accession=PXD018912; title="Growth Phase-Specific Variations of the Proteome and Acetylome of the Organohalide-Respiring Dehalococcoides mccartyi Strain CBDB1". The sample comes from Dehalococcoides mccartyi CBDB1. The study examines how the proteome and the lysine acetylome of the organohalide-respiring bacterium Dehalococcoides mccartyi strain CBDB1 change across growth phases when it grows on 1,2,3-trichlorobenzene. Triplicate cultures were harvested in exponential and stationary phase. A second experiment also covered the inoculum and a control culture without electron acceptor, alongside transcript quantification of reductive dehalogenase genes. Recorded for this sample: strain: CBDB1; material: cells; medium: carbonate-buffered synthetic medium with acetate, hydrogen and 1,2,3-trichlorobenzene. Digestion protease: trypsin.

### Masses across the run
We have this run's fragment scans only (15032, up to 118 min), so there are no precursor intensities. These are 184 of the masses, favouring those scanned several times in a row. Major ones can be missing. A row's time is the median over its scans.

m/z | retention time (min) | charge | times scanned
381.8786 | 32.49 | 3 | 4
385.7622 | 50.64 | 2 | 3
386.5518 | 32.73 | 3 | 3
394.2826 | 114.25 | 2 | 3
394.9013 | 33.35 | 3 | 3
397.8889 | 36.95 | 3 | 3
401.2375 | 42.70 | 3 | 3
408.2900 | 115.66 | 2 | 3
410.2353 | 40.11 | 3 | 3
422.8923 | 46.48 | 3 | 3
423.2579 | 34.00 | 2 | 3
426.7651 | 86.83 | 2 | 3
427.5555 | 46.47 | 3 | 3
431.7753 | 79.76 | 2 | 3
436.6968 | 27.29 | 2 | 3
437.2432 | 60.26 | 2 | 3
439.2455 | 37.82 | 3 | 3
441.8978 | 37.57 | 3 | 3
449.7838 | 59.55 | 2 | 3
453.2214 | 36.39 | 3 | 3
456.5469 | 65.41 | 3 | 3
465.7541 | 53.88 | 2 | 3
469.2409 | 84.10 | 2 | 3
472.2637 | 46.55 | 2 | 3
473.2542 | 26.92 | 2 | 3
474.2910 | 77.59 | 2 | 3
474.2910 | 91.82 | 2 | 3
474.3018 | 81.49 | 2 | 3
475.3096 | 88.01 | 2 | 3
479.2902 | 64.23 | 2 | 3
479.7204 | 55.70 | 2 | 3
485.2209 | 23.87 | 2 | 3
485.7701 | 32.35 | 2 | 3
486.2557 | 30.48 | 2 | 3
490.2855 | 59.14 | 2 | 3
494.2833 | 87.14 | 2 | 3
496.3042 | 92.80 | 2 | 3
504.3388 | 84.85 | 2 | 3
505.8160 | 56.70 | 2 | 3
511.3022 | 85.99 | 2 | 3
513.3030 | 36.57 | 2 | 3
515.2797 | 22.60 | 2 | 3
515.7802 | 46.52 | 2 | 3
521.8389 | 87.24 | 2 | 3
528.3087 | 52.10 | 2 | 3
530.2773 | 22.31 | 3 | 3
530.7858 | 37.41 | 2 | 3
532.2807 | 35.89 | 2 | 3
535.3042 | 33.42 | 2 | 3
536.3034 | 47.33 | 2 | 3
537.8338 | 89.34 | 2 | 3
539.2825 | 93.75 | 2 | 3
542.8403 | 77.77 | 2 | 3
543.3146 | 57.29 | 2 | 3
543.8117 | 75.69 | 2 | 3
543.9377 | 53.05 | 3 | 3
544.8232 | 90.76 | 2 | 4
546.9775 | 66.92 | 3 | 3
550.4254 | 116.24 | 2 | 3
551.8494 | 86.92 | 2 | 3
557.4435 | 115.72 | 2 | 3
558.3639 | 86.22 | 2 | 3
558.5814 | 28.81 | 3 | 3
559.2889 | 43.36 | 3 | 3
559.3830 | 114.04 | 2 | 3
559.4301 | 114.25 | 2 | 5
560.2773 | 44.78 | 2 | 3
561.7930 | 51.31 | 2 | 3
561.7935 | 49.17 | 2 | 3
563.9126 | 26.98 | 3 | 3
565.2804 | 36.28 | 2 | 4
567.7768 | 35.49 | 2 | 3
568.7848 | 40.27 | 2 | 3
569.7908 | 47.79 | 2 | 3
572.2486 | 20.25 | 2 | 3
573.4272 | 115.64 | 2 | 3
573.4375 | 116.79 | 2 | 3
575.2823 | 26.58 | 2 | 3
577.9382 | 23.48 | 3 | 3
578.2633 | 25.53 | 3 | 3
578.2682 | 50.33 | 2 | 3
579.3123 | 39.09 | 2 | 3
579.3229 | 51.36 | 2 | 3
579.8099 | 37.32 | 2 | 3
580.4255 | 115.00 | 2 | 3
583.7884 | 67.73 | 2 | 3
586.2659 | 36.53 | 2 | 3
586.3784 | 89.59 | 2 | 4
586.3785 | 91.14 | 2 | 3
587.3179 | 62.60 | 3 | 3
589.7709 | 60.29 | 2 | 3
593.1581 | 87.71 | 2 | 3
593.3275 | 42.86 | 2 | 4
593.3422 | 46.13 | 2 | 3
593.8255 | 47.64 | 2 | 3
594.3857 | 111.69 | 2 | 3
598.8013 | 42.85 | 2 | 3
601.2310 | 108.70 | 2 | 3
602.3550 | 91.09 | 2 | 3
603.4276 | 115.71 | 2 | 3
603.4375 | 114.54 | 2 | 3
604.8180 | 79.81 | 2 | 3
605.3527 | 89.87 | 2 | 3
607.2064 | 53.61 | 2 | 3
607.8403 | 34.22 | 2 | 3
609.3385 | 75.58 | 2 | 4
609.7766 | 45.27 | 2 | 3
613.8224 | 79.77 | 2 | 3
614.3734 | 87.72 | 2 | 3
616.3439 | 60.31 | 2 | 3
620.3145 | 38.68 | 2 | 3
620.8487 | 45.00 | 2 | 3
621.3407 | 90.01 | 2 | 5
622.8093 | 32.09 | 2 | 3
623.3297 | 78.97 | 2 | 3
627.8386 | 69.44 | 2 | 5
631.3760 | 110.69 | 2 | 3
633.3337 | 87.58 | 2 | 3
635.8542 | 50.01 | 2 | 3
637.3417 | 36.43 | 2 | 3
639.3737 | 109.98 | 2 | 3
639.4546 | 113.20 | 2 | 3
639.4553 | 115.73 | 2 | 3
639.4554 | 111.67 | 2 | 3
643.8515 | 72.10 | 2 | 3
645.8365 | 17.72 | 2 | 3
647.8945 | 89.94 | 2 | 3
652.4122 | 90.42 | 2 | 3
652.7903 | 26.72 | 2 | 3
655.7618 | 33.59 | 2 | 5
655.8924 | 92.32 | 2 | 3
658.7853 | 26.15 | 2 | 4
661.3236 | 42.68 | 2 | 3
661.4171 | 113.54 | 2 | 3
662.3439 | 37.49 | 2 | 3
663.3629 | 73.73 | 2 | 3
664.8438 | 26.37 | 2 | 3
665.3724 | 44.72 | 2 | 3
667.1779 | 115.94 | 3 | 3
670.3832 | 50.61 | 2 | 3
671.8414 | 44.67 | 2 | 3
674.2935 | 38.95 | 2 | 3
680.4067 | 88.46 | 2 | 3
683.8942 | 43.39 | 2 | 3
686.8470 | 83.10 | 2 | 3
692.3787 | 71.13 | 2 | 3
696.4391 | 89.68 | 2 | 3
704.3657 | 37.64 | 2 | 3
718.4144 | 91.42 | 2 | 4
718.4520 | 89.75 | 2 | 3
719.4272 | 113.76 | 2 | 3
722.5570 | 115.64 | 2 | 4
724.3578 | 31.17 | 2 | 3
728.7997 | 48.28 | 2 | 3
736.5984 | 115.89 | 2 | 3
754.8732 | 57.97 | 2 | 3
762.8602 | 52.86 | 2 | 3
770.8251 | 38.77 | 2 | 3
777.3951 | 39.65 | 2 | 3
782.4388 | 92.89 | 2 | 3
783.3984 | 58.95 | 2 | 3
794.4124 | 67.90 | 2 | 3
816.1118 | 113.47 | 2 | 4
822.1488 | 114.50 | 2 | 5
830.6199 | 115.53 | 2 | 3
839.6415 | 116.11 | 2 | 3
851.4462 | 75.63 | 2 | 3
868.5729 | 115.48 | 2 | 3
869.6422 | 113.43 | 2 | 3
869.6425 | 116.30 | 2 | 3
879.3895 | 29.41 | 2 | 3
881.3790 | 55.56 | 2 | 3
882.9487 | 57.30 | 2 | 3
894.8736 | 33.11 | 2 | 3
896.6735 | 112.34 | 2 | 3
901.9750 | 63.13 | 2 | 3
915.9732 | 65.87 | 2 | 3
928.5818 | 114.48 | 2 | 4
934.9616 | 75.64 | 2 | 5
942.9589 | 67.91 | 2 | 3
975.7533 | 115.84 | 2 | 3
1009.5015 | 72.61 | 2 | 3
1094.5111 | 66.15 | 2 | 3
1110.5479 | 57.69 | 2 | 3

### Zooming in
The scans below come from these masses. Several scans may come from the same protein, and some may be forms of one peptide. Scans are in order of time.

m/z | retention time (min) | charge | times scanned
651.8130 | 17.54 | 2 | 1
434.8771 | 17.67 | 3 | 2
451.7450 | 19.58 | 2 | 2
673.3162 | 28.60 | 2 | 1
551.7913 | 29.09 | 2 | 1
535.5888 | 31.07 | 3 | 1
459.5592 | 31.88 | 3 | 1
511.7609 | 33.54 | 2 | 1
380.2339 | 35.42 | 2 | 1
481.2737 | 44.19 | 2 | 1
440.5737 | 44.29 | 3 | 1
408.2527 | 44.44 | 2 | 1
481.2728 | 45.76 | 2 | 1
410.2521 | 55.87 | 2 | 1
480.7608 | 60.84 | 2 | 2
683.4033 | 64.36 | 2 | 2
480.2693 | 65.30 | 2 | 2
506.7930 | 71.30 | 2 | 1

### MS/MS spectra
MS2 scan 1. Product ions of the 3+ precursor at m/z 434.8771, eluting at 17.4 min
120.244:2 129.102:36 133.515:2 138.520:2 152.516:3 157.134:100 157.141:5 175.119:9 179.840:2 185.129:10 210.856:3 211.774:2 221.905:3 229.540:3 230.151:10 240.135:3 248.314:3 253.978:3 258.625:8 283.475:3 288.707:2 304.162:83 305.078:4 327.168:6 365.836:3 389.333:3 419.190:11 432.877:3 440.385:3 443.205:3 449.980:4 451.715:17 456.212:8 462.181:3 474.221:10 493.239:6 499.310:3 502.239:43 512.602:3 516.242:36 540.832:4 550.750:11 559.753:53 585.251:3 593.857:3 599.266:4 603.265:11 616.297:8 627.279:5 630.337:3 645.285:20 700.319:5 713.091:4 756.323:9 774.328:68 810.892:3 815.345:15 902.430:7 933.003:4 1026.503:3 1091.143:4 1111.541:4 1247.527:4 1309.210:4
Peak annotations:
y1 175.119
y2 304.162
y3 419.190
y4 516.242
y4^2 258.625
y5 645.285
y6 774.328
y7 902.430
y7^2 451.715
y8^2 502.239
y9^2 559.753
y10^2 616.297
b2 185.129
y5-H2O 627.279
y6-H2O 756.323
y7-NH3^2 443.205
y8-H2O^2 493.239
y9-H2O^2 550.750
a2 157.134
int. TK 230.151
int. DTKE 474.221
First choice: AIDTKEEPDER - 99%

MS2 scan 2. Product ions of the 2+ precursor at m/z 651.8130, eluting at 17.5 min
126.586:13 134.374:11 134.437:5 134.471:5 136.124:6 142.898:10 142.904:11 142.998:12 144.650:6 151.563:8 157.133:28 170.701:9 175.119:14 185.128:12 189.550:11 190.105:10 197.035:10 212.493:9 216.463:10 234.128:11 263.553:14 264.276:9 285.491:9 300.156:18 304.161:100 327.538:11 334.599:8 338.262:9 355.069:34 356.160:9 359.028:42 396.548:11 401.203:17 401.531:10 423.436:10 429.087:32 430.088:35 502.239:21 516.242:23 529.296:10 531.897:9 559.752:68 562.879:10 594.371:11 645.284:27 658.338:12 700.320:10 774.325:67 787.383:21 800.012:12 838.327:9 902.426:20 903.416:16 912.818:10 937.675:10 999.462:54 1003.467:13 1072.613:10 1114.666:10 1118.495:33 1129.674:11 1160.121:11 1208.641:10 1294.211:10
Same neutral mass as scan 1, in a different charge state and at about the same time. The peaks in common include that scan's y1, y2, y4, y5, y6, y7, y8^2 and y9^2.
Peak annotations:
y1 175.119
y2 304.161
y4 516.242
y5 645.284
y6 774.325
y7 902.426
y8 1003.467
y8^2 502.239
y9 1118.495
y9^2 559.752
b2 185.128
b3 300.156
b4 401.203
b5 529.296
b6 658.338
b7 787.383
b9 999.462
a2 157.133
First choice: AIDTKEEPDER - 99%

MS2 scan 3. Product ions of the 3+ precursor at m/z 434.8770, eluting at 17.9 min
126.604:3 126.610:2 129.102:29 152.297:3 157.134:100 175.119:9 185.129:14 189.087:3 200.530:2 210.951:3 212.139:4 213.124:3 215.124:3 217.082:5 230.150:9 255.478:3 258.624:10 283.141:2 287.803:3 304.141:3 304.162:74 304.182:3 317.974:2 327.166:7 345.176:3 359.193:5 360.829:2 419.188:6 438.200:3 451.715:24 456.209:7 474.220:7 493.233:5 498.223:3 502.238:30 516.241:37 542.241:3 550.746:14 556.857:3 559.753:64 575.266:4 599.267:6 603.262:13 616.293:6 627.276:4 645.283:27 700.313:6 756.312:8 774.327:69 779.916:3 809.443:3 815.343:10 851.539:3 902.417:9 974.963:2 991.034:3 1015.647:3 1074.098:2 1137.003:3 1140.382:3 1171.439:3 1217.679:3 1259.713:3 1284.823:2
Same precursor as scan 1. Shared peaks include scan 1's y4^2, y5, y6, y7, y7^2, y8^2, y9^2 and y10^2.
Peak annotations:
y1 175.119
y2 304.162
y3 419.188
y4 516.241
y4^2 258.624
y5 645.283
y6 774.327
y7 902.417
y7^2 451.715
y8^2 502.238
y9^2 559.753
y10^2 616.293
b2 185.129
y5-H2O 627.276
y6-H2O 756.312
y8-H2O^2 493.233
y9-H2O^2 550.746
a2 157.134
int. DT-CO 189.087
int. TK-H2O 212.139
int. DT 217.082
int. TK 230.150
int. DTK-H2O 327.166
int. DTK 345.176
int. TKE 359.193
int. DTKE 474.220
First choice: AIDTKEEPDER - 99%

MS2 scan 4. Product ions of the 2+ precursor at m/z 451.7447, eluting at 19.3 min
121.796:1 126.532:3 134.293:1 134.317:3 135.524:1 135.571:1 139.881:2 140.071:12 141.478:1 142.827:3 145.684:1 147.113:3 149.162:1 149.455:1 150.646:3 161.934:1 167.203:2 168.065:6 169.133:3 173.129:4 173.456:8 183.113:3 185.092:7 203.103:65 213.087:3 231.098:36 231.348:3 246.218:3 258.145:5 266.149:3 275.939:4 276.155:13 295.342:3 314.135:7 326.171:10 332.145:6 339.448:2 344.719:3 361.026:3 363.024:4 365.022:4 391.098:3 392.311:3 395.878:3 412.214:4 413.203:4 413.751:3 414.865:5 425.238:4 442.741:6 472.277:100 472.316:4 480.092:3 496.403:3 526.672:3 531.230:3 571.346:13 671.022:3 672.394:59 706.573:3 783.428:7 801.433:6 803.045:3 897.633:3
Peak annotations:
y1 147.113
y2 276.155
y4 472.277
y5 571.346
y6 672.394
y7 801.433
b2 231.098
b3 332.145
y2-H2O 258.145
y7-H2O 783.428
b2-H2O 213.087
b3-H2O 314.135
b4-H2O 413.203
a2 203.103
precursor-H2O^2 442.741
int. PVE 326.171
int. VPVE 425.238
First choice: TETVPVEK - 99%

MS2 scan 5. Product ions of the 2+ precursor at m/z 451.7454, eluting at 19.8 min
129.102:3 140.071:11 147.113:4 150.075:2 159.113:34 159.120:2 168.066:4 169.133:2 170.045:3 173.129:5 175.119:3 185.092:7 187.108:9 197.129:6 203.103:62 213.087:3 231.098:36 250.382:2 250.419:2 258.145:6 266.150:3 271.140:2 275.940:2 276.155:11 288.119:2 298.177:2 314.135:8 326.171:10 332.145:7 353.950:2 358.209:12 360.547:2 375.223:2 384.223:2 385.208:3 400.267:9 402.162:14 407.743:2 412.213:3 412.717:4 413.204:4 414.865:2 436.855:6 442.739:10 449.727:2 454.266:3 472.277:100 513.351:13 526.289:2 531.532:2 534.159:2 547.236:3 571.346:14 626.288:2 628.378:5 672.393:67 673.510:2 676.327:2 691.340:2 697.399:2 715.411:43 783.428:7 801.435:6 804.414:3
The same precursor as scan 4. The peaks in common include scan 4's b2, b3, y1, y2, y4, y5, y6 and y7.
Peak annotations:
y1 147.113
y2 276.155
y3 375.223
y4 472.277
y5 571.346
y6 672.393
y7 801.435
b2 231.098
b3 332.145
y1-H2O 129.102
y2-H2O 258.145
y4-H2O 454.266
y7-H2O 783.428
b2-H2O 213.087
b3-H2O 314.135
b4-H2O 413.204
a2 203.103
precursor-H2O^2 442.739
int. VP-CO 169.133
int. VP 197.129
int. TVP 298.177
int. PVE 326.171
First choice: TETVPVEK - 99%

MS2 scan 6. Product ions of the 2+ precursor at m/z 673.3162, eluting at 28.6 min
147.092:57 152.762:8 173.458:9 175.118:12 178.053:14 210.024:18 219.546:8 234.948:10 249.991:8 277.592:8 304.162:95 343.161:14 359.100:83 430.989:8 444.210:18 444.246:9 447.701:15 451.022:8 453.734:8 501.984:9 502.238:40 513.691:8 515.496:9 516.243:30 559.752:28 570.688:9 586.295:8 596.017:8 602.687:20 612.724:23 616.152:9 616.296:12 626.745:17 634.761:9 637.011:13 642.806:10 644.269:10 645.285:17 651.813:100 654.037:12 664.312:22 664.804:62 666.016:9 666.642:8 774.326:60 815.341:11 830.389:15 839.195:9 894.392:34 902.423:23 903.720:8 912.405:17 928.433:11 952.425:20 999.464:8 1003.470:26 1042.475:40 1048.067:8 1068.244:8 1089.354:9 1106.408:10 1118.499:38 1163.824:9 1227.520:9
Compared with scan 2, this peptide measures about 43.01 Da heavier. Shared peaks include scan 2's y4, y5, y6, y7, y8, y8^2, y9 and y9^2. Shifted by that mass: that scan's b3 to 343.161, b4 to 444.210, b7 to 830.389, b9 to 1042.475.
Peak annotations:
y1 175.118
y2 304.162
y4 516.243
y5 645.285
y6 774.326
y7 902.423
y8 1003.470
y8^2 502.238
y9 1118.499
y9^2 559.752
y10^2 616.296
b3 343.161
b4 444.210
b7 830.389
b9 1042.475
precursor-H2O^2 664.312
precursor-NH3^2 664.804
First choice: (carb)-AIDTKEEPDER - 85%

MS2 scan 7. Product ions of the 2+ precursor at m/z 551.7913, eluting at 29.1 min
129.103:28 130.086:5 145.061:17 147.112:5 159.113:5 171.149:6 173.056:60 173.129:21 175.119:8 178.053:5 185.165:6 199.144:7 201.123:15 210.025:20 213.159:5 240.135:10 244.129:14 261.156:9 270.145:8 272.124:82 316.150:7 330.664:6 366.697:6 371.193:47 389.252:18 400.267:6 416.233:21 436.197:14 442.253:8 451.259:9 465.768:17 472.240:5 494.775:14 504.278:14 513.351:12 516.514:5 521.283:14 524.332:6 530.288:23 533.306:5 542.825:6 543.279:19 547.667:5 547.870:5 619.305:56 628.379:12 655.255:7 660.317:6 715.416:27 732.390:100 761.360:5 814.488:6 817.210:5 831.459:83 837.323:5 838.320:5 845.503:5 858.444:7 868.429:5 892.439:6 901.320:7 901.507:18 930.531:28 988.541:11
Peak annotations:
y1 147.112
y2 261.156
y3 389.252
y4 504.278
y5 619.305
y6 732.390
y6^2 366.697
y7 831.459
y7^2 416.233
y8 930.531
y8^2 465.768
b1 173.056
b2 272.124
b3 371.193
y1-H2O 129.103
y1-NH3 130.086
a1 145.061
a2 244.129
precursor-NH3^2 543.279
int. VV-CO 171.149
int. VI-CO 185.165
int. VV 199.144
int. VI 213.159
int. IDDK 472.240
First choice: (carb)-EVVIDDKNK - 90%

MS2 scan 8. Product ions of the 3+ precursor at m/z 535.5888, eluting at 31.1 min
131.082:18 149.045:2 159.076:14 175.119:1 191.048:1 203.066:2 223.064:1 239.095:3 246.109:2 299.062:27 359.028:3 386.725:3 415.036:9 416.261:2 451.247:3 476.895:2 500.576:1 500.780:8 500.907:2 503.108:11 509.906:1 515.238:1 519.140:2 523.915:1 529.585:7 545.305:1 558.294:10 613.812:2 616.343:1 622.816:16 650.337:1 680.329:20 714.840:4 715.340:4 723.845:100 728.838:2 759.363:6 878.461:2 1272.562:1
Peak annotations:
y1 175.119
y4 416.261
y5 545.305
y6 616.343
y7^2 386.725
y8^2 451.247
y9^2 500.780
y10^2 558.294
y11^2 622.816
y12^2 680.329
y13^2 723.845
y14^2 759.363
b2 159.076
b3 246.109
y11-H2O^2 613.812
y13-H2O^2 714.840
a2 131.082
precursor-H2O^3 529.585
int. SD 203.066
y13-H2O^2 iso1 715.340
First choice: SASDEDVERAEVAAR - 99%

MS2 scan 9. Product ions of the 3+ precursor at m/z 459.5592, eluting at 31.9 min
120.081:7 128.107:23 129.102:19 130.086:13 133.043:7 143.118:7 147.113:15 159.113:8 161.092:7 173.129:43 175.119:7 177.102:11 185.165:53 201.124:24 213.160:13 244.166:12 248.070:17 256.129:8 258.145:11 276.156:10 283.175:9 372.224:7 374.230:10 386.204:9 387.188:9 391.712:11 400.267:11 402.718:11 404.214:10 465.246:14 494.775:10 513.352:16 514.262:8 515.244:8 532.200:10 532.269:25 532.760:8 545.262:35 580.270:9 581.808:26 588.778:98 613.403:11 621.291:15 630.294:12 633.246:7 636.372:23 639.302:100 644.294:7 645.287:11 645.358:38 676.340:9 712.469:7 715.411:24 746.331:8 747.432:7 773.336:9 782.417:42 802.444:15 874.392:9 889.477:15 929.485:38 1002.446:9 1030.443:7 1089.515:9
Peak annotations:
y1 147.113
y2 276.156
y3 404.214
y4 532.269
y5 645.358
y6 782.417
y6^2 391.712
y7 929.485
y7^2 465.246
y8 1089.515
y8^2 545.262
y9^2 588.778
y10^2 639.302
b2 201.124
y1-H2O 129.102
y1-NH3 130.086
y2-H2O 258.145
y3-H2O 386.204
y3-NH3 387.188
y4-H2O 514.262
y4-NH3 515.244
y9-NH3^2 580.270
y10-H2O^2 630.294
a2 173.129
int. SC(cam) 248.070
int. SC(cam)FH 532.200
imm F 120.081
imm C(cam) 133.043
First choice: VTSC(cam)FHLQQEK - 99%

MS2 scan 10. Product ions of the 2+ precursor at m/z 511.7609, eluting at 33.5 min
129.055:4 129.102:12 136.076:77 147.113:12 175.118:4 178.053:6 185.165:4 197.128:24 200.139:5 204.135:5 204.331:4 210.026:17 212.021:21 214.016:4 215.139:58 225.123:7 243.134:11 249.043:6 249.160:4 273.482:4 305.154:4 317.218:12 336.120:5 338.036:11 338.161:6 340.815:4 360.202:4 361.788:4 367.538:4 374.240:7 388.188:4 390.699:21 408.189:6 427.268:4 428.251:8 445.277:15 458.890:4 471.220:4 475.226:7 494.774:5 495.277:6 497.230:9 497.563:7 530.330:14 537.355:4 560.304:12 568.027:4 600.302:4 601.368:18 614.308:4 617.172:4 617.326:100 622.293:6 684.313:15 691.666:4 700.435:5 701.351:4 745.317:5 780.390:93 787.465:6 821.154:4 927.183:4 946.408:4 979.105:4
Peak annotations:
y1 147.113
y3 317.218
y4 445.277
y5 560.304
y6 617.326
y7 780.390
y7^2 390.699
b2 243.134
y1-H2O 129.102
y4-H2O 427.268
y4-NH3 428.251
y6-NH3 600.302
b2-H2O 225.123
b3-H2O 388.188
b7-H2O 745.317
a2 215.139
int. YGD 336.120
imm Y 136.076
First choice: ELYGDQGIK - 98%
Another precursor seems to contribute: AKAEQM(ox)ASVAGVGLGK/3 at m/z 511.61, with b2 200.139, y2 204.135, y4 374.240, y6 530.330, y7 601.368, y8 700.435, y9 787.465

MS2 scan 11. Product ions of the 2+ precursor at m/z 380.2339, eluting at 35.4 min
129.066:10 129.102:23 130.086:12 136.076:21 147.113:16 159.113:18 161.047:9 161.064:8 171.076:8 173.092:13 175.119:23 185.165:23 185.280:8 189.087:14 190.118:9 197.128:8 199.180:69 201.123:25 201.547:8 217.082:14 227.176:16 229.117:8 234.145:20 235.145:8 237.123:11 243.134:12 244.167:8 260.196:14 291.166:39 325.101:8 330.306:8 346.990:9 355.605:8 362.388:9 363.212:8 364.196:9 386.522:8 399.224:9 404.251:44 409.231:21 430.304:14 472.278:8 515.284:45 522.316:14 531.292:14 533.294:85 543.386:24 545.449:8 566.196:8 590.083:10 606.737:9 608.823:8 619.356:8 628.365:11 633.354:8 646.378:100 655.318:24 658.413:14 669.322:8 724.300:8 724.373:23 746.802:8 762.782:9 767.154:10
Peak annotations:
y1 147.113
y2 234.145
y3 291.166
y4 404.251
y5 533.294
y6 646.378
b2 227.176
y1-H2O 129.102
y1-NH3 130.086
y5-H2O 515.284
y6-H2O 628.365
a2 199.180
int. LE 243.134
First choice: ILELGSK - 99%

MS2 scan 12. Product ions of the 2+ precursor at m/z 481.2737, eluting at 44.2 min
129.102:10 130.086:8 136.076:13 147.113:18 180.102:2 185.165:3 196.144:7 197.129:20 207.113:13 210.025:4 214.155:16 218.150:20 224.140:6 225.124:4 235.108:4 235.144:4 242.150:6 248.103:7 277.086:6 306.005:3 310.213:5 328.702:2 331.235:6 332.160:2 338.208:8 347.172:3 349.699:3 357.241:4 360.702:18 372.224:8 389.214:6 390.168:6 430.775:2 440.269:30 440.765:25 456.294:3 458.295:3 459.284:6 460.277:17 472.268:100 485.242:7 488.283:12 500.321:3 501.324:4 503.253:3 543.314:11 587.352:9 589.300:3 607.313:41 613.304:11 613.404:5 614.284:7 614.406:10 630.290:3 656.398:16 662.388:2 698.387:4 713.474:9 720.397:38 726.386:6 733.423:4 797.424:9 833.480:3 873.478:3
Peak annotations:
y1 147.113
y2 218.150
y3 331.235
y4 460.277
y5 607.313
y6 720.397
y6^2 360.702
y7 833.480
b2 242.150
y1-H2O 129.102
y1-NH3 130.086
y5-CH4SO 543.314
y5-H2O 589.300
y6-CH4SO 656.398
y6-CH4SO^2 328.702
b2-H2O 224.140
b2-NH3 225.124
b3-NH3 338.208
b4-NH3 485.242
b5-H2O 613.304
b5-NH3 614.284
b6-H2O 726.386
b7-H2O 797.424
a2 214.155
precursor-H2O^2 472.268
int. M(ox)E 277.086
int. IM(ox)E 390.168
int. LIM(ox)E 503.253
First choice: QLIM(ox)EIAK - 99%

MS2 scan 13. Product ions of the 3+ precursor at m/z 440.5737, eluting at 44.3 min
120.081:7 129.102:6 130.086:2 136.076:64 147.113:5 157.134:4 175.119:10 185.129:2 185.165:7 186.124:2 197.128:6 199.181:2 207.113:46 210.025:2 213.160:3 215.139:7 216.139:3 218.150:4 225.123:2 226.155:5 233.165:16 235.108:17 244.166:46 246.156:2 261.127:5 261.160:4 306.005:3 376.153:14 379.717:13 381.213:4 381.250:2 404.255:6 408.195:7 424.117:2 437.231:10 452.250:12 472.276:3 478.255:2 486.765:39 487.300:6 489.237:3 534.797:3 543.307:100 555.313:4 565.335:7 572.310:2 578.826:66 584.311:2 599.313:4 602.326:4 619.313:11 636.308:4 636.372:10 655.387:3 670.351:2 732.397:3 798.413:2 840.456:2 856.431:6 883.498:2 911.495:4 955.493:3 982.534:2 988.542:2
Peak annotations:
y1 175.119
y2 246.156
y4 487.300
y5 602.326
y6^2 379.717
y7^2 437.231
y8^2 486.765
y9^2 543.307
y10^2 578.826
b2 235.108
y5-H2O 584.311
y7-NH3 856.431
y8-NH3 955.493
y8-NH3^2 478.255
y9-NH3^2 534.797
a2 207.113
int. AL-CO 157.134
int. AL 185.129
int. LV-CO 185.165
int. LV 213.160
imm Y 136.076
First choice: YALVDRDQLAR - 99%
Another precursor seems to contribute: ELALAYAK/2 at m/z 439.75, with y1 147.113, y2 218.150, y3 381.213, y4 452.250, y5 565.335, y6 636.372, b7 732.397

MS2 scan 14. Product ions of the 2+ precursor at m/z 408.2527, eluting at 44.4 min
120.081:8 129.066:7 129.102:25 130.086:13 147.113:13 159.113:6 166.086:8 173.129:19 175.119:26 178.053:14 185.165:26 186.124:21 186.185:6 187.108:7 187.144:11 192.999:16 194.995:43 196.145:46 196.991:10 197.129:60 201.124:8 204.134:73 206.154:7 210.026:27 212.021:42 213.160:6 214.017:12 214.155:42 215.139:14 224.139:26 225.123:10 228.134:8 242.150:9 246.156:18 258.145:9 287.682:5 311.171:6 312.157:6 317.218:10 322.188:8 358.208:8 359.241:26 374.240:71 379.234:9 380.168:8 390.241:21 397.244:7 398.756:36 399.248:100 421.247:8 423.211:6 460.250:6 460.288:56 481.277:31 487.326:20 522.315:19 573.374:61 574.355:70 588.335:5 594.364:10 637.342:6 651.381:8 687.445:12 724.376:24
Peak annotations:
y1 147.113
y2 204.134
y3 317.218
y4 374.240
y5 487.326
y6 574.355
y6^2 287.682
y7 687.445
b2 242.150
y1-H2O 129.102
y1-NH3 130.086
y2-H2O 186.124
y2-NH3 187.108
b2-H2O 224.139
b2-NH3 225.123
b3-H2O 311.171
b3-NH3 312.157
b5-H2O 481.277
b6-H2O 594.364
b7-H2O 651.381
a2 214.155
precursor-H2O^2 399.248
int. GIG 228.134
int. SLG 258.145
First choice: QLSLGIGK - 99%

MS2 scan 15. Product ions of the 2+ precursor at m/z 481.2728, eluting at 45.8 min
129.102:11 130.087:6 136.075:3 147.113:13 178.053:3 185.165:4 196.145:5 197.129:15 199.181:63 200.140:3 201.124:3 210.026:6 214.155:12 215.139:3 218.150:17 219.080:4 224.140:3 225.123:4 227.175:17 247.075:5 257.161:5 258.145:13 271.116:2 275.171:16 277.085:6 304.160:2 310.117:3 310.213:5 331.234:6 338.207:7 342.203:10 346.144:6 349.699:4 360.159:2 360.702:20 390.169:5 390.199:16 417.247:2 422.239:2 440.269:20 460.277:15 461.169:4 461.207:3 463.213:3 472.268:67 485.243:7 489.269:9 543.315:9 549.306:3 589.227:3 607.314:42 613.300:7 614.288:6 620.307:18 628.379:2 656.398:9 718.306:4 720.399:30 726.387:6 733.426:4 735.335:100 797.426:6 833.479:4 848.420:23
Same precursor as scan 12, but 2 min later. The peaks in common include that scan's y1, y2, y3, y4, y5, y6, y6^2 and y7.
Peak annotations:
y1 147.113
y2 218.150
y3 331.234
y4 460.277
y5 607.314
y5^2 304.160
y6 720.399
y6^2 360.702
y7 833.479
y7^2 417.247
y1-H2O 129.102
y1-NH3 130.087
y2-H2O 200.140
y2-NH3 201.124
y5-CH4SO 543.315
y6-CH4SO 656.398
b2-H2O 224.140
b2-NH3 225.123
b3-NH3 338.207
b4-NH3 485.243
b5-H2O 613.300
b5-NH3 614.288
b6-H2O 726.387
b7-H2O 797.426
a2 214.155
precursor-H2O^2 472.268
int. IM(ox)E 390.169
int. M(ox)EIA 461.207
First choice: QLIM(ox)EIAK - 99%
Another precursor seems to contribute: LLDMVDQK/2 at m/z 481.25, with b2 227.175, y2 275.171, b3 342.203, y3 390.199, y4 489.269, y5 620.307, y6 735.335, y7 848.420

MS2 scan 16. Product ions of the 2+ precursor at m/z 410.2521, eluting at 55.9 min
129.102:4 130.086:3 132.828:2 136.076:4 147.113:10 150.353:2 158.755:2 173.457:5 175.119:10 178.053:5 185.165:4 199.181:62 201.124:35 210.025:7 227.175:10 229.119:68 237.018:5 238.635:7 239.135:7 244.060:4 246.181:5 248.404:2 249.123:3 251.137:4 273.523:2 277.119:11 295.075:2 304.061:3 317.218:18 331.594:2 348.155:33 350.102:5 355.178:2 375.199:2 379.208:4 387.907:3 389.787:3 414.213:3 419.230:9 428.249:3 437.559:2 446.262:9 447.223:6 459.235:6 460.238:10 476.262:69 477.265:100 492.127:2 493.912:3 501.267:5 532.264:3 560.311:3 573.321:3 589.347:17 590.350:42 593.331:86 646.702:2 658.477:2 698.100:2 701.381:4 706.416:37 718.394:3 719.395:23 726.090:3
Peak annotations:
y1 147.113
y2 246.181
y3 317.218
y4 446.262
y5 593.331
y6 706.416
b2 227.175
y1-H2O 129.102
y1-NH3 130.086
y4-H2O 428.249
a2 199.181
int. FEA 348.155
int. FEAV 447.223
First choice: LLFEAVK - 98%
Another precursor seems to contribute: VEIPGFR/2 at m/z 409.23, with y1 175.119, b2 229.119, y3 379.208, y4 476.262, y5 589.347, y6 718.394

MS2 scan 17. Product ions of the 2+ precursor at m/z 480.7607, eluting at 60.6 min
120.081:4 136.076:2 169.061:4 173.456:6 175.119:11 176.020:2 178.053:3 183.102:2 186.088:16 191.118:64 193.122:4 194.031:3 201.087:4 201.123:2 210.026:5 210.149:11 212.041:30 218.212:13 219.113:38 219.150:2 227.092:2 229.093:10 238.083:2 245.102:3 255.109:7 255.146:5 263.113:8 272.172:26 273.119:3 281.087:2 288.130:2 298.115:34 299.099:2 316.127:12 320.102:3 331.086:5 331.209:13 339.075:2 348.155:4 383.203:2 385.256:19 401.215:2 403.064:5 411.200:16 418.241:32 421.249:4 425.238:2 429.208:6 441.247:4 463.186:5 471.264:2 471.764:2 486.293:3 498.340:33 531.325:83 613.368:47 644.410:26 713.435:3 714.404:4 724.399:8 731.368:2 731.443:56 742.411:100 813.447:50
Peak annotations:
y1 175.119
y2 272.172
y3 385.256
y4 498.340
y5 613.368
y6 742.411
y7 813.447
b2 219.113
b3 348.155
b4 463.186
y2-NH3 255.146
y6-H2O 724.399
a2 191.118
int. AE 201.087
imm F 120.081
First choice: FAEDLLPR - 99%

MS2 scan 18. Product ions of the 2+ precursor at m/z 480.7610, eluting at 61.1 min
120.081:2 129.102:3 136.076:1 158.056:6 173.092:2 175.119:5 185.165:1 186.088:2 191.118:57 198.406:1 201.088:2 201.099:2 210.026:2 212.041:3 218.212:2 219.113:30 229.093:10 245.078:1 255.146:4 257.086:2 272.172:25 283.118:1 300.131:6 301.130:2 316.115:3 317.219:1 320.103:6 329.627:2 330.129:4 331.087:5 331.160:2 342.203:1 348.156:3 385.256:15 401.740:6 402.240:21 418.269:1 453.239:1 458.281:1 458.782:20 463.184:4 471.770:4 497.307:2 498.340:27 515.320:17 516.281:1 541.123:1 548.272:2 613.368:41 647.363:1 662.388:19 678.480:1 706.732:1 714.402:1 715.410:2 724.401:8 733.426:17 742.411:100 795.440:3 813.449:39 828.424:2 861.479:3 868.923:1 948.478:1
Same precursor as scan 17. Recurring here: that scan's b4, y1, y2, y3, y4, y5, y6 and y7.
Peak annotations:
y1 175.119
y2 272.172
y3 385.256
y4 498.340
y5 613.368
y6 742.411
y7 813.449
b2 219.113
b3 348.156
b4 463.184
y2-NH3 255.146
y6-H2O 724.401
y7-H2O 795.440
a2 191.118
int. AE-CO 173.092
int. AE 201.088
int. ED 245.078
int. AED 316.115
int. DLL 342.203
imm F 120.081
First choice: FAEDLLPR - 99%

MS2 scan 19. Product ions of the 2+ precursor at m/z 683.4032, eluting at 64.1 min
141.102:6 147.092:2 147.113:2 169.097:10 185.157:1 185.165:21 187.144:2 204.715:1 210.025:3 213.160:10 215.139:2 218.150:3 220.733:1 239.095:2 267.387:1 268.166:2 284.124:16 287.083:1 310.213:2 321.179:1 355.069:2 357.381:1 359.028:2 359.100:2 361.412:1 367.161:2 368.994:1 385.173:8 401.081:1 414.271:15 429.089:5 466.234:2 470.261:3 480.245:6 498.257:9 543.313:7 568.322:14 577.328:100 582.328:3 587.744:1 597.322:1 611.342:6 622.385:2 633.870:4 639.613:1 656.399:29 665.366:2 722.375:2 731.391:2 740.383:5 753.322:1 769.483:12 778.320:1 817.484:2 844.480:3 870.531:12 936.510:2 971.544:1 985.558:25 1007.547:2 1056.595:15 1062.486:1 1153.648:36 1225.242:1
Peak annotations:
y1 147.113
y2 218.150
y4 414.271
y5 543.313
y6 656.399
y7 769.483
y8 870.531
y9 985.558
y10 1056.595
y11 1153.648
y11^2 577.328
y12^2 633.870
b2 213.160
b3 310.213
b6 597.322
y11-H2O^2 568.322
a2 185.165
int. PA-CO 141.102
int. PA 169.097
int. TI-CO 187.144
int. TI 215.139
int. PVA 268.166
int. PAD 284.124
int. PADT 385.173
int. PADTI 498.257
int. PADTII 611.342
First choice: VLPADTIIEPVAK - 99%

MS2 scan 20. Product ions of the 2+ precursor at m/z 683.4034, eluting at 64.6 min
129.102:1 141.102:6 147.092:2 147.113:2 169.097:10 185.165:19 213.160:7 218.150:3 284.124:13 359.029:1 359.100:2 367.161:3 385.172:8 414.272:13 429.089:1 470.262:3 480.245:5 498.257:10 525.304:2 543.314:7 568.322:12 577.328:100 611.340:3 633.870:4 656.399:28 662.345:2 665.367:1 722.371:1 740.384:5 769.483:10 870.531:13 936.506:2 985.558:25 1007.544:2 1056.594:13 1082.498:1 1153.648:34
Same precursor as scan 19. The peaks in common include that scan's y6, y7, y8, y9, y10, y11, y11^2 and y12^2.
Peak annotations:
y1 147.113
y2 218.150
y4 414.272
y5 543.314
y6 656.399
y7 769.483
y8 870.531
y9 985.558
y10 1056.594
y11 1153.648
y11^2 577.328
y12^2 633.870
b2 213.160
y1-H2O 129.102
y5-H2O 525.304
y11-H2O^2 568.322
a2 185.165
int. PA-CO 141.102
int. PA 169.097
int. PAD 284.124
int. PADT 385.172
int. PADTI 498.257
int. PADTII 611.340
First choice: VLPADTIIEPVAK - 99%

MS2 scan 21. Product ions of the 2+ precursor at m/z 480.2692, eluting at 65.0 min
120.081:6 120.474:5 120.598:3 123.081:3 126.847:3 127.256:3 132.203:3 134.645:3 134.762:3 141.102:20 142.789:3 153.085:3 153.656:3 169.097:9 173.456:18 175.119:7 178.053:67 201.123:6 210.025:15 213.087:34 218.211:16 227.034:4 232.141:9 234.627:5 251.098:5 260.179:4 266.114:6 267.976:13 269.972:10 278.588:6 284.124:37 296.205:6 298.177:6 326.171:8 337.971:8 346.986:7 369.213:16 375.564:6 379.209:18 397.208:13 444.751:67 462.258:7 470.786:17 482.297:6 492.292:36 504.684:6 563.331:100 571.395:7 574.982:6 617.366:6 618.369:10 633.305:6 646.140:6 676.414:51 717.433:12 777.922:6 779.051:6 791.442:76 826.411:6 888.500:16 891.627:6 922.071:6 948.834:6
Peak annotations:
y1 175.119
y2 232.141
y3 379.209
y4 492.292
y5 563.331
y6 676.414
y7 791.442
y8 888.500
y8^2 444.751
b2 169.097
b3 284.124
b4 397.208
b3-H2O 266.114
a2 141.102
a4 369.213
int. PD 213.087
int. PDI 326.171
imm F 120.081
First choice: APDIALFGR - 99%

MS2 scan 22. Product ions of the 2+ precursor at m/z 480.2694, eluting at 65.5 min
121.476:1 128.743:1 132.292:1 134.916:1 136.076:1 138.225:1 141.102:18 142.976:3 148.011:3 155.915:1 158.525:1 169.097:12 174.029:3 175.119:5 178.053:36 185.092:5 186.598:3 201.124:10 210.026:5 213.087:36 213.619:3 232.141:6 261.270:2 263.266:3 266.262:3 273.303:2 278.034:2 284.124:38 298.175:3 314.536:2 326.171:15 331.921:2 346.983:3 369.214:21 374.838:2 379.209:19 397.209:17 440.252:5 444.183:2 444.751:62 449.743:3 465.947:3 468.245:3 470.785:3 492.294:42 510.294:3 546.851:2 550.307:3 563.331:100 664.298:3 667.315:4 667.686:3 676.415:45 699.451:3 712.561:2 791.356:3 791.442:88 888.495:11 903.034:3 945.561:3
Same precursor as scan 21. Recurring here: that scan's y2, y3, y4, y5, y6, y7, y8 and y8^2.
Peak annotations:
y1 175.119
y2 232.141
y3 379.209
y4 492.294
y5 563.331
y6 676.415
y7 791.442
y8 888.495
y8^2 444.751
b2 169.097
b3 284.124
b4 397.209
b5 468.245
a2 141.102
a4 369.214
a5 440.252
int. PD-CO 185.092
int. PD 213.087
int. PDI 326.171
int. PDIAL 510.294
First choice: APDIALFGR - 99%

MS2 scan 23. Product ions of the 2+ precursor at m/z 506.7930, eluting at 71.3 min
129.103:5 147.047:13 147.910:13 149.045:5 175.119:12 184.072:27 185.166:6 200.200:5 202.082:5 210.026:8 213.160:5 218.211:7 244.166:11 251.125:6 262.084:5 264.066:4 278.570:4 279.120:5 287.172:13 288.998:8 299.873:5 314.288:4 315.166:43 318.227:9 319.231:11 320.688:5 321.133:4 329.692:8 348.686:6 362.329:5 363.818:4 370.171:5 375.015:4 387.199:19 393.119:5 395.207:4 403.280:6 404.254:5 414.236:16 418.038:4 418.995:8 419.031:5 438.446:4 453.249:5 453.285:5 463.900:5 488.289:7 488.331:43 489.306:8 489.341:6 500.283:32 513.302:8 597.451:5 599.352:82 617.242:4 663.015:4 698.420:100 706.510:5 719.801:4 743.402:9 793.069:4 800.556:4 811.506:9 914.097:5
Peak annotations:
y1 175.119
y3 387.199
y4 500.283
y5 599.352
y6 698.420
y7 811.506
b2 202.082
b3 315.166
b4 414.236
b5 513.302
y3-NH3 370.171
b2-H2O 184.072
a3 287.172
int. IV-CO 185.166
int. IV 213.160
First choice: (carb)-SAIVVIPDR - 90%

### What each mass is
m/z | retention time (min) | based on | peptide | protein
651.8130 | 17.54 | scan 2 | AIDTKEEPDER | Type I-E CRISPR-associated protein Cas7/Cse4/CasC (A0A916KN74)
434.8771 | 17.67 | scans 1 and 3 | AIDTKEEPDER | Type I-E CRISPR-associated protein Cas7/Cse4/CasC (A0A916KN74)
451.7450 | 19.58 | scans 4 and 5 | TETVPVEK | nusA
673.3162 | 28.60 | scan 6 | (carb)-AIDTKEEPDER | Type I-E CRISPR-associated protein Cas7/Cse4/CasC (A0A916KN74)
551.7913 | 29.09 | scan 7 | (carb)-EVVIDDKNK | nusA
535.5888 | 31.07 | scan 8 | SASDEDVERAEVAAR | nusA
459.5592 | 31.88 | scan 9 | VTSC(cam)FHLQQEK | Type I-E CRISPR-associated protein Cas7/Cse4/CasC (A0A916KN74)
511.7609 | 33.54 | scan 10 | ELYGDQGIK | Type I-E CRISPR-associated protein Cas7/Cse4/CasC (A0A916KN74)
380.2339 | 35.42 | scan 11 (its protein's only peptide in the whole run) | ILELGSK | rdhD (rests on one peptide)
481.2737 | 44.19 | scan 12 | QLIM(ox)EIAK | Type I-E CRISPR-associated protein Cas7/Cse4/CasC (A0A916KN74)
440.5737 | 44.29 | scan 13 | YALVDRDQLAR | Type I-E CRISPR-associated protein Cas7/Cse4/CasC (A0A916KN74)
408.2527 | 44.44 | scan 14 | QLSLGIGK | nusA
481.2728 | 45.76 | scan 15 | QLIM(ox)EIAK | Type I-E CRISPR-associated protein Cas7/Cse4/CasC (A0A916KN74)
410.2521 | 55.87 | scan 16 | LLFEAVK | Type I-E CRISPR-associated protein Cas7/Cse4/CasC (A0A916KN74)
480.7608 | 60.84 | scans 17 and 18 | FAEDLLPR | nusA
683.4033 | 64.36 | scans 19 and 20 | VLPADTIIEPVAK | nusA
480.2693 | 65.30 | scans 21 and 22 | APDIALFGR | Type I-E CRISPR-associated protein Cas7/Cse4/CasC (A0A916KN74)
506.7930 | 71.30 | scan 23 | (carb)-SAIVVIPDR | nusA

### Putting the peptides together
- Scans 1, 2, 3, 6, 9, 10, 12, 13, 15, 16, 21 and 22: 7 peptides of Type I-E CRISPR-associated protein Cas7/Cse4/CasC (cbdbA1520, A0A916KN74). These scans cover residues 71-89, 182-197, 266-276 and 380-399 of its 427 residues.
- Scans 4, 5, 7, 8, 14, 17, 18, 19, 20 and 23: 7 peptides of Transcription termination/antitermination protein NusA (nusA, A0A916KMJ6). These scans cover residues 304-320, 340-354, 381-401, 436-443 and 445-453 of its 491 residues.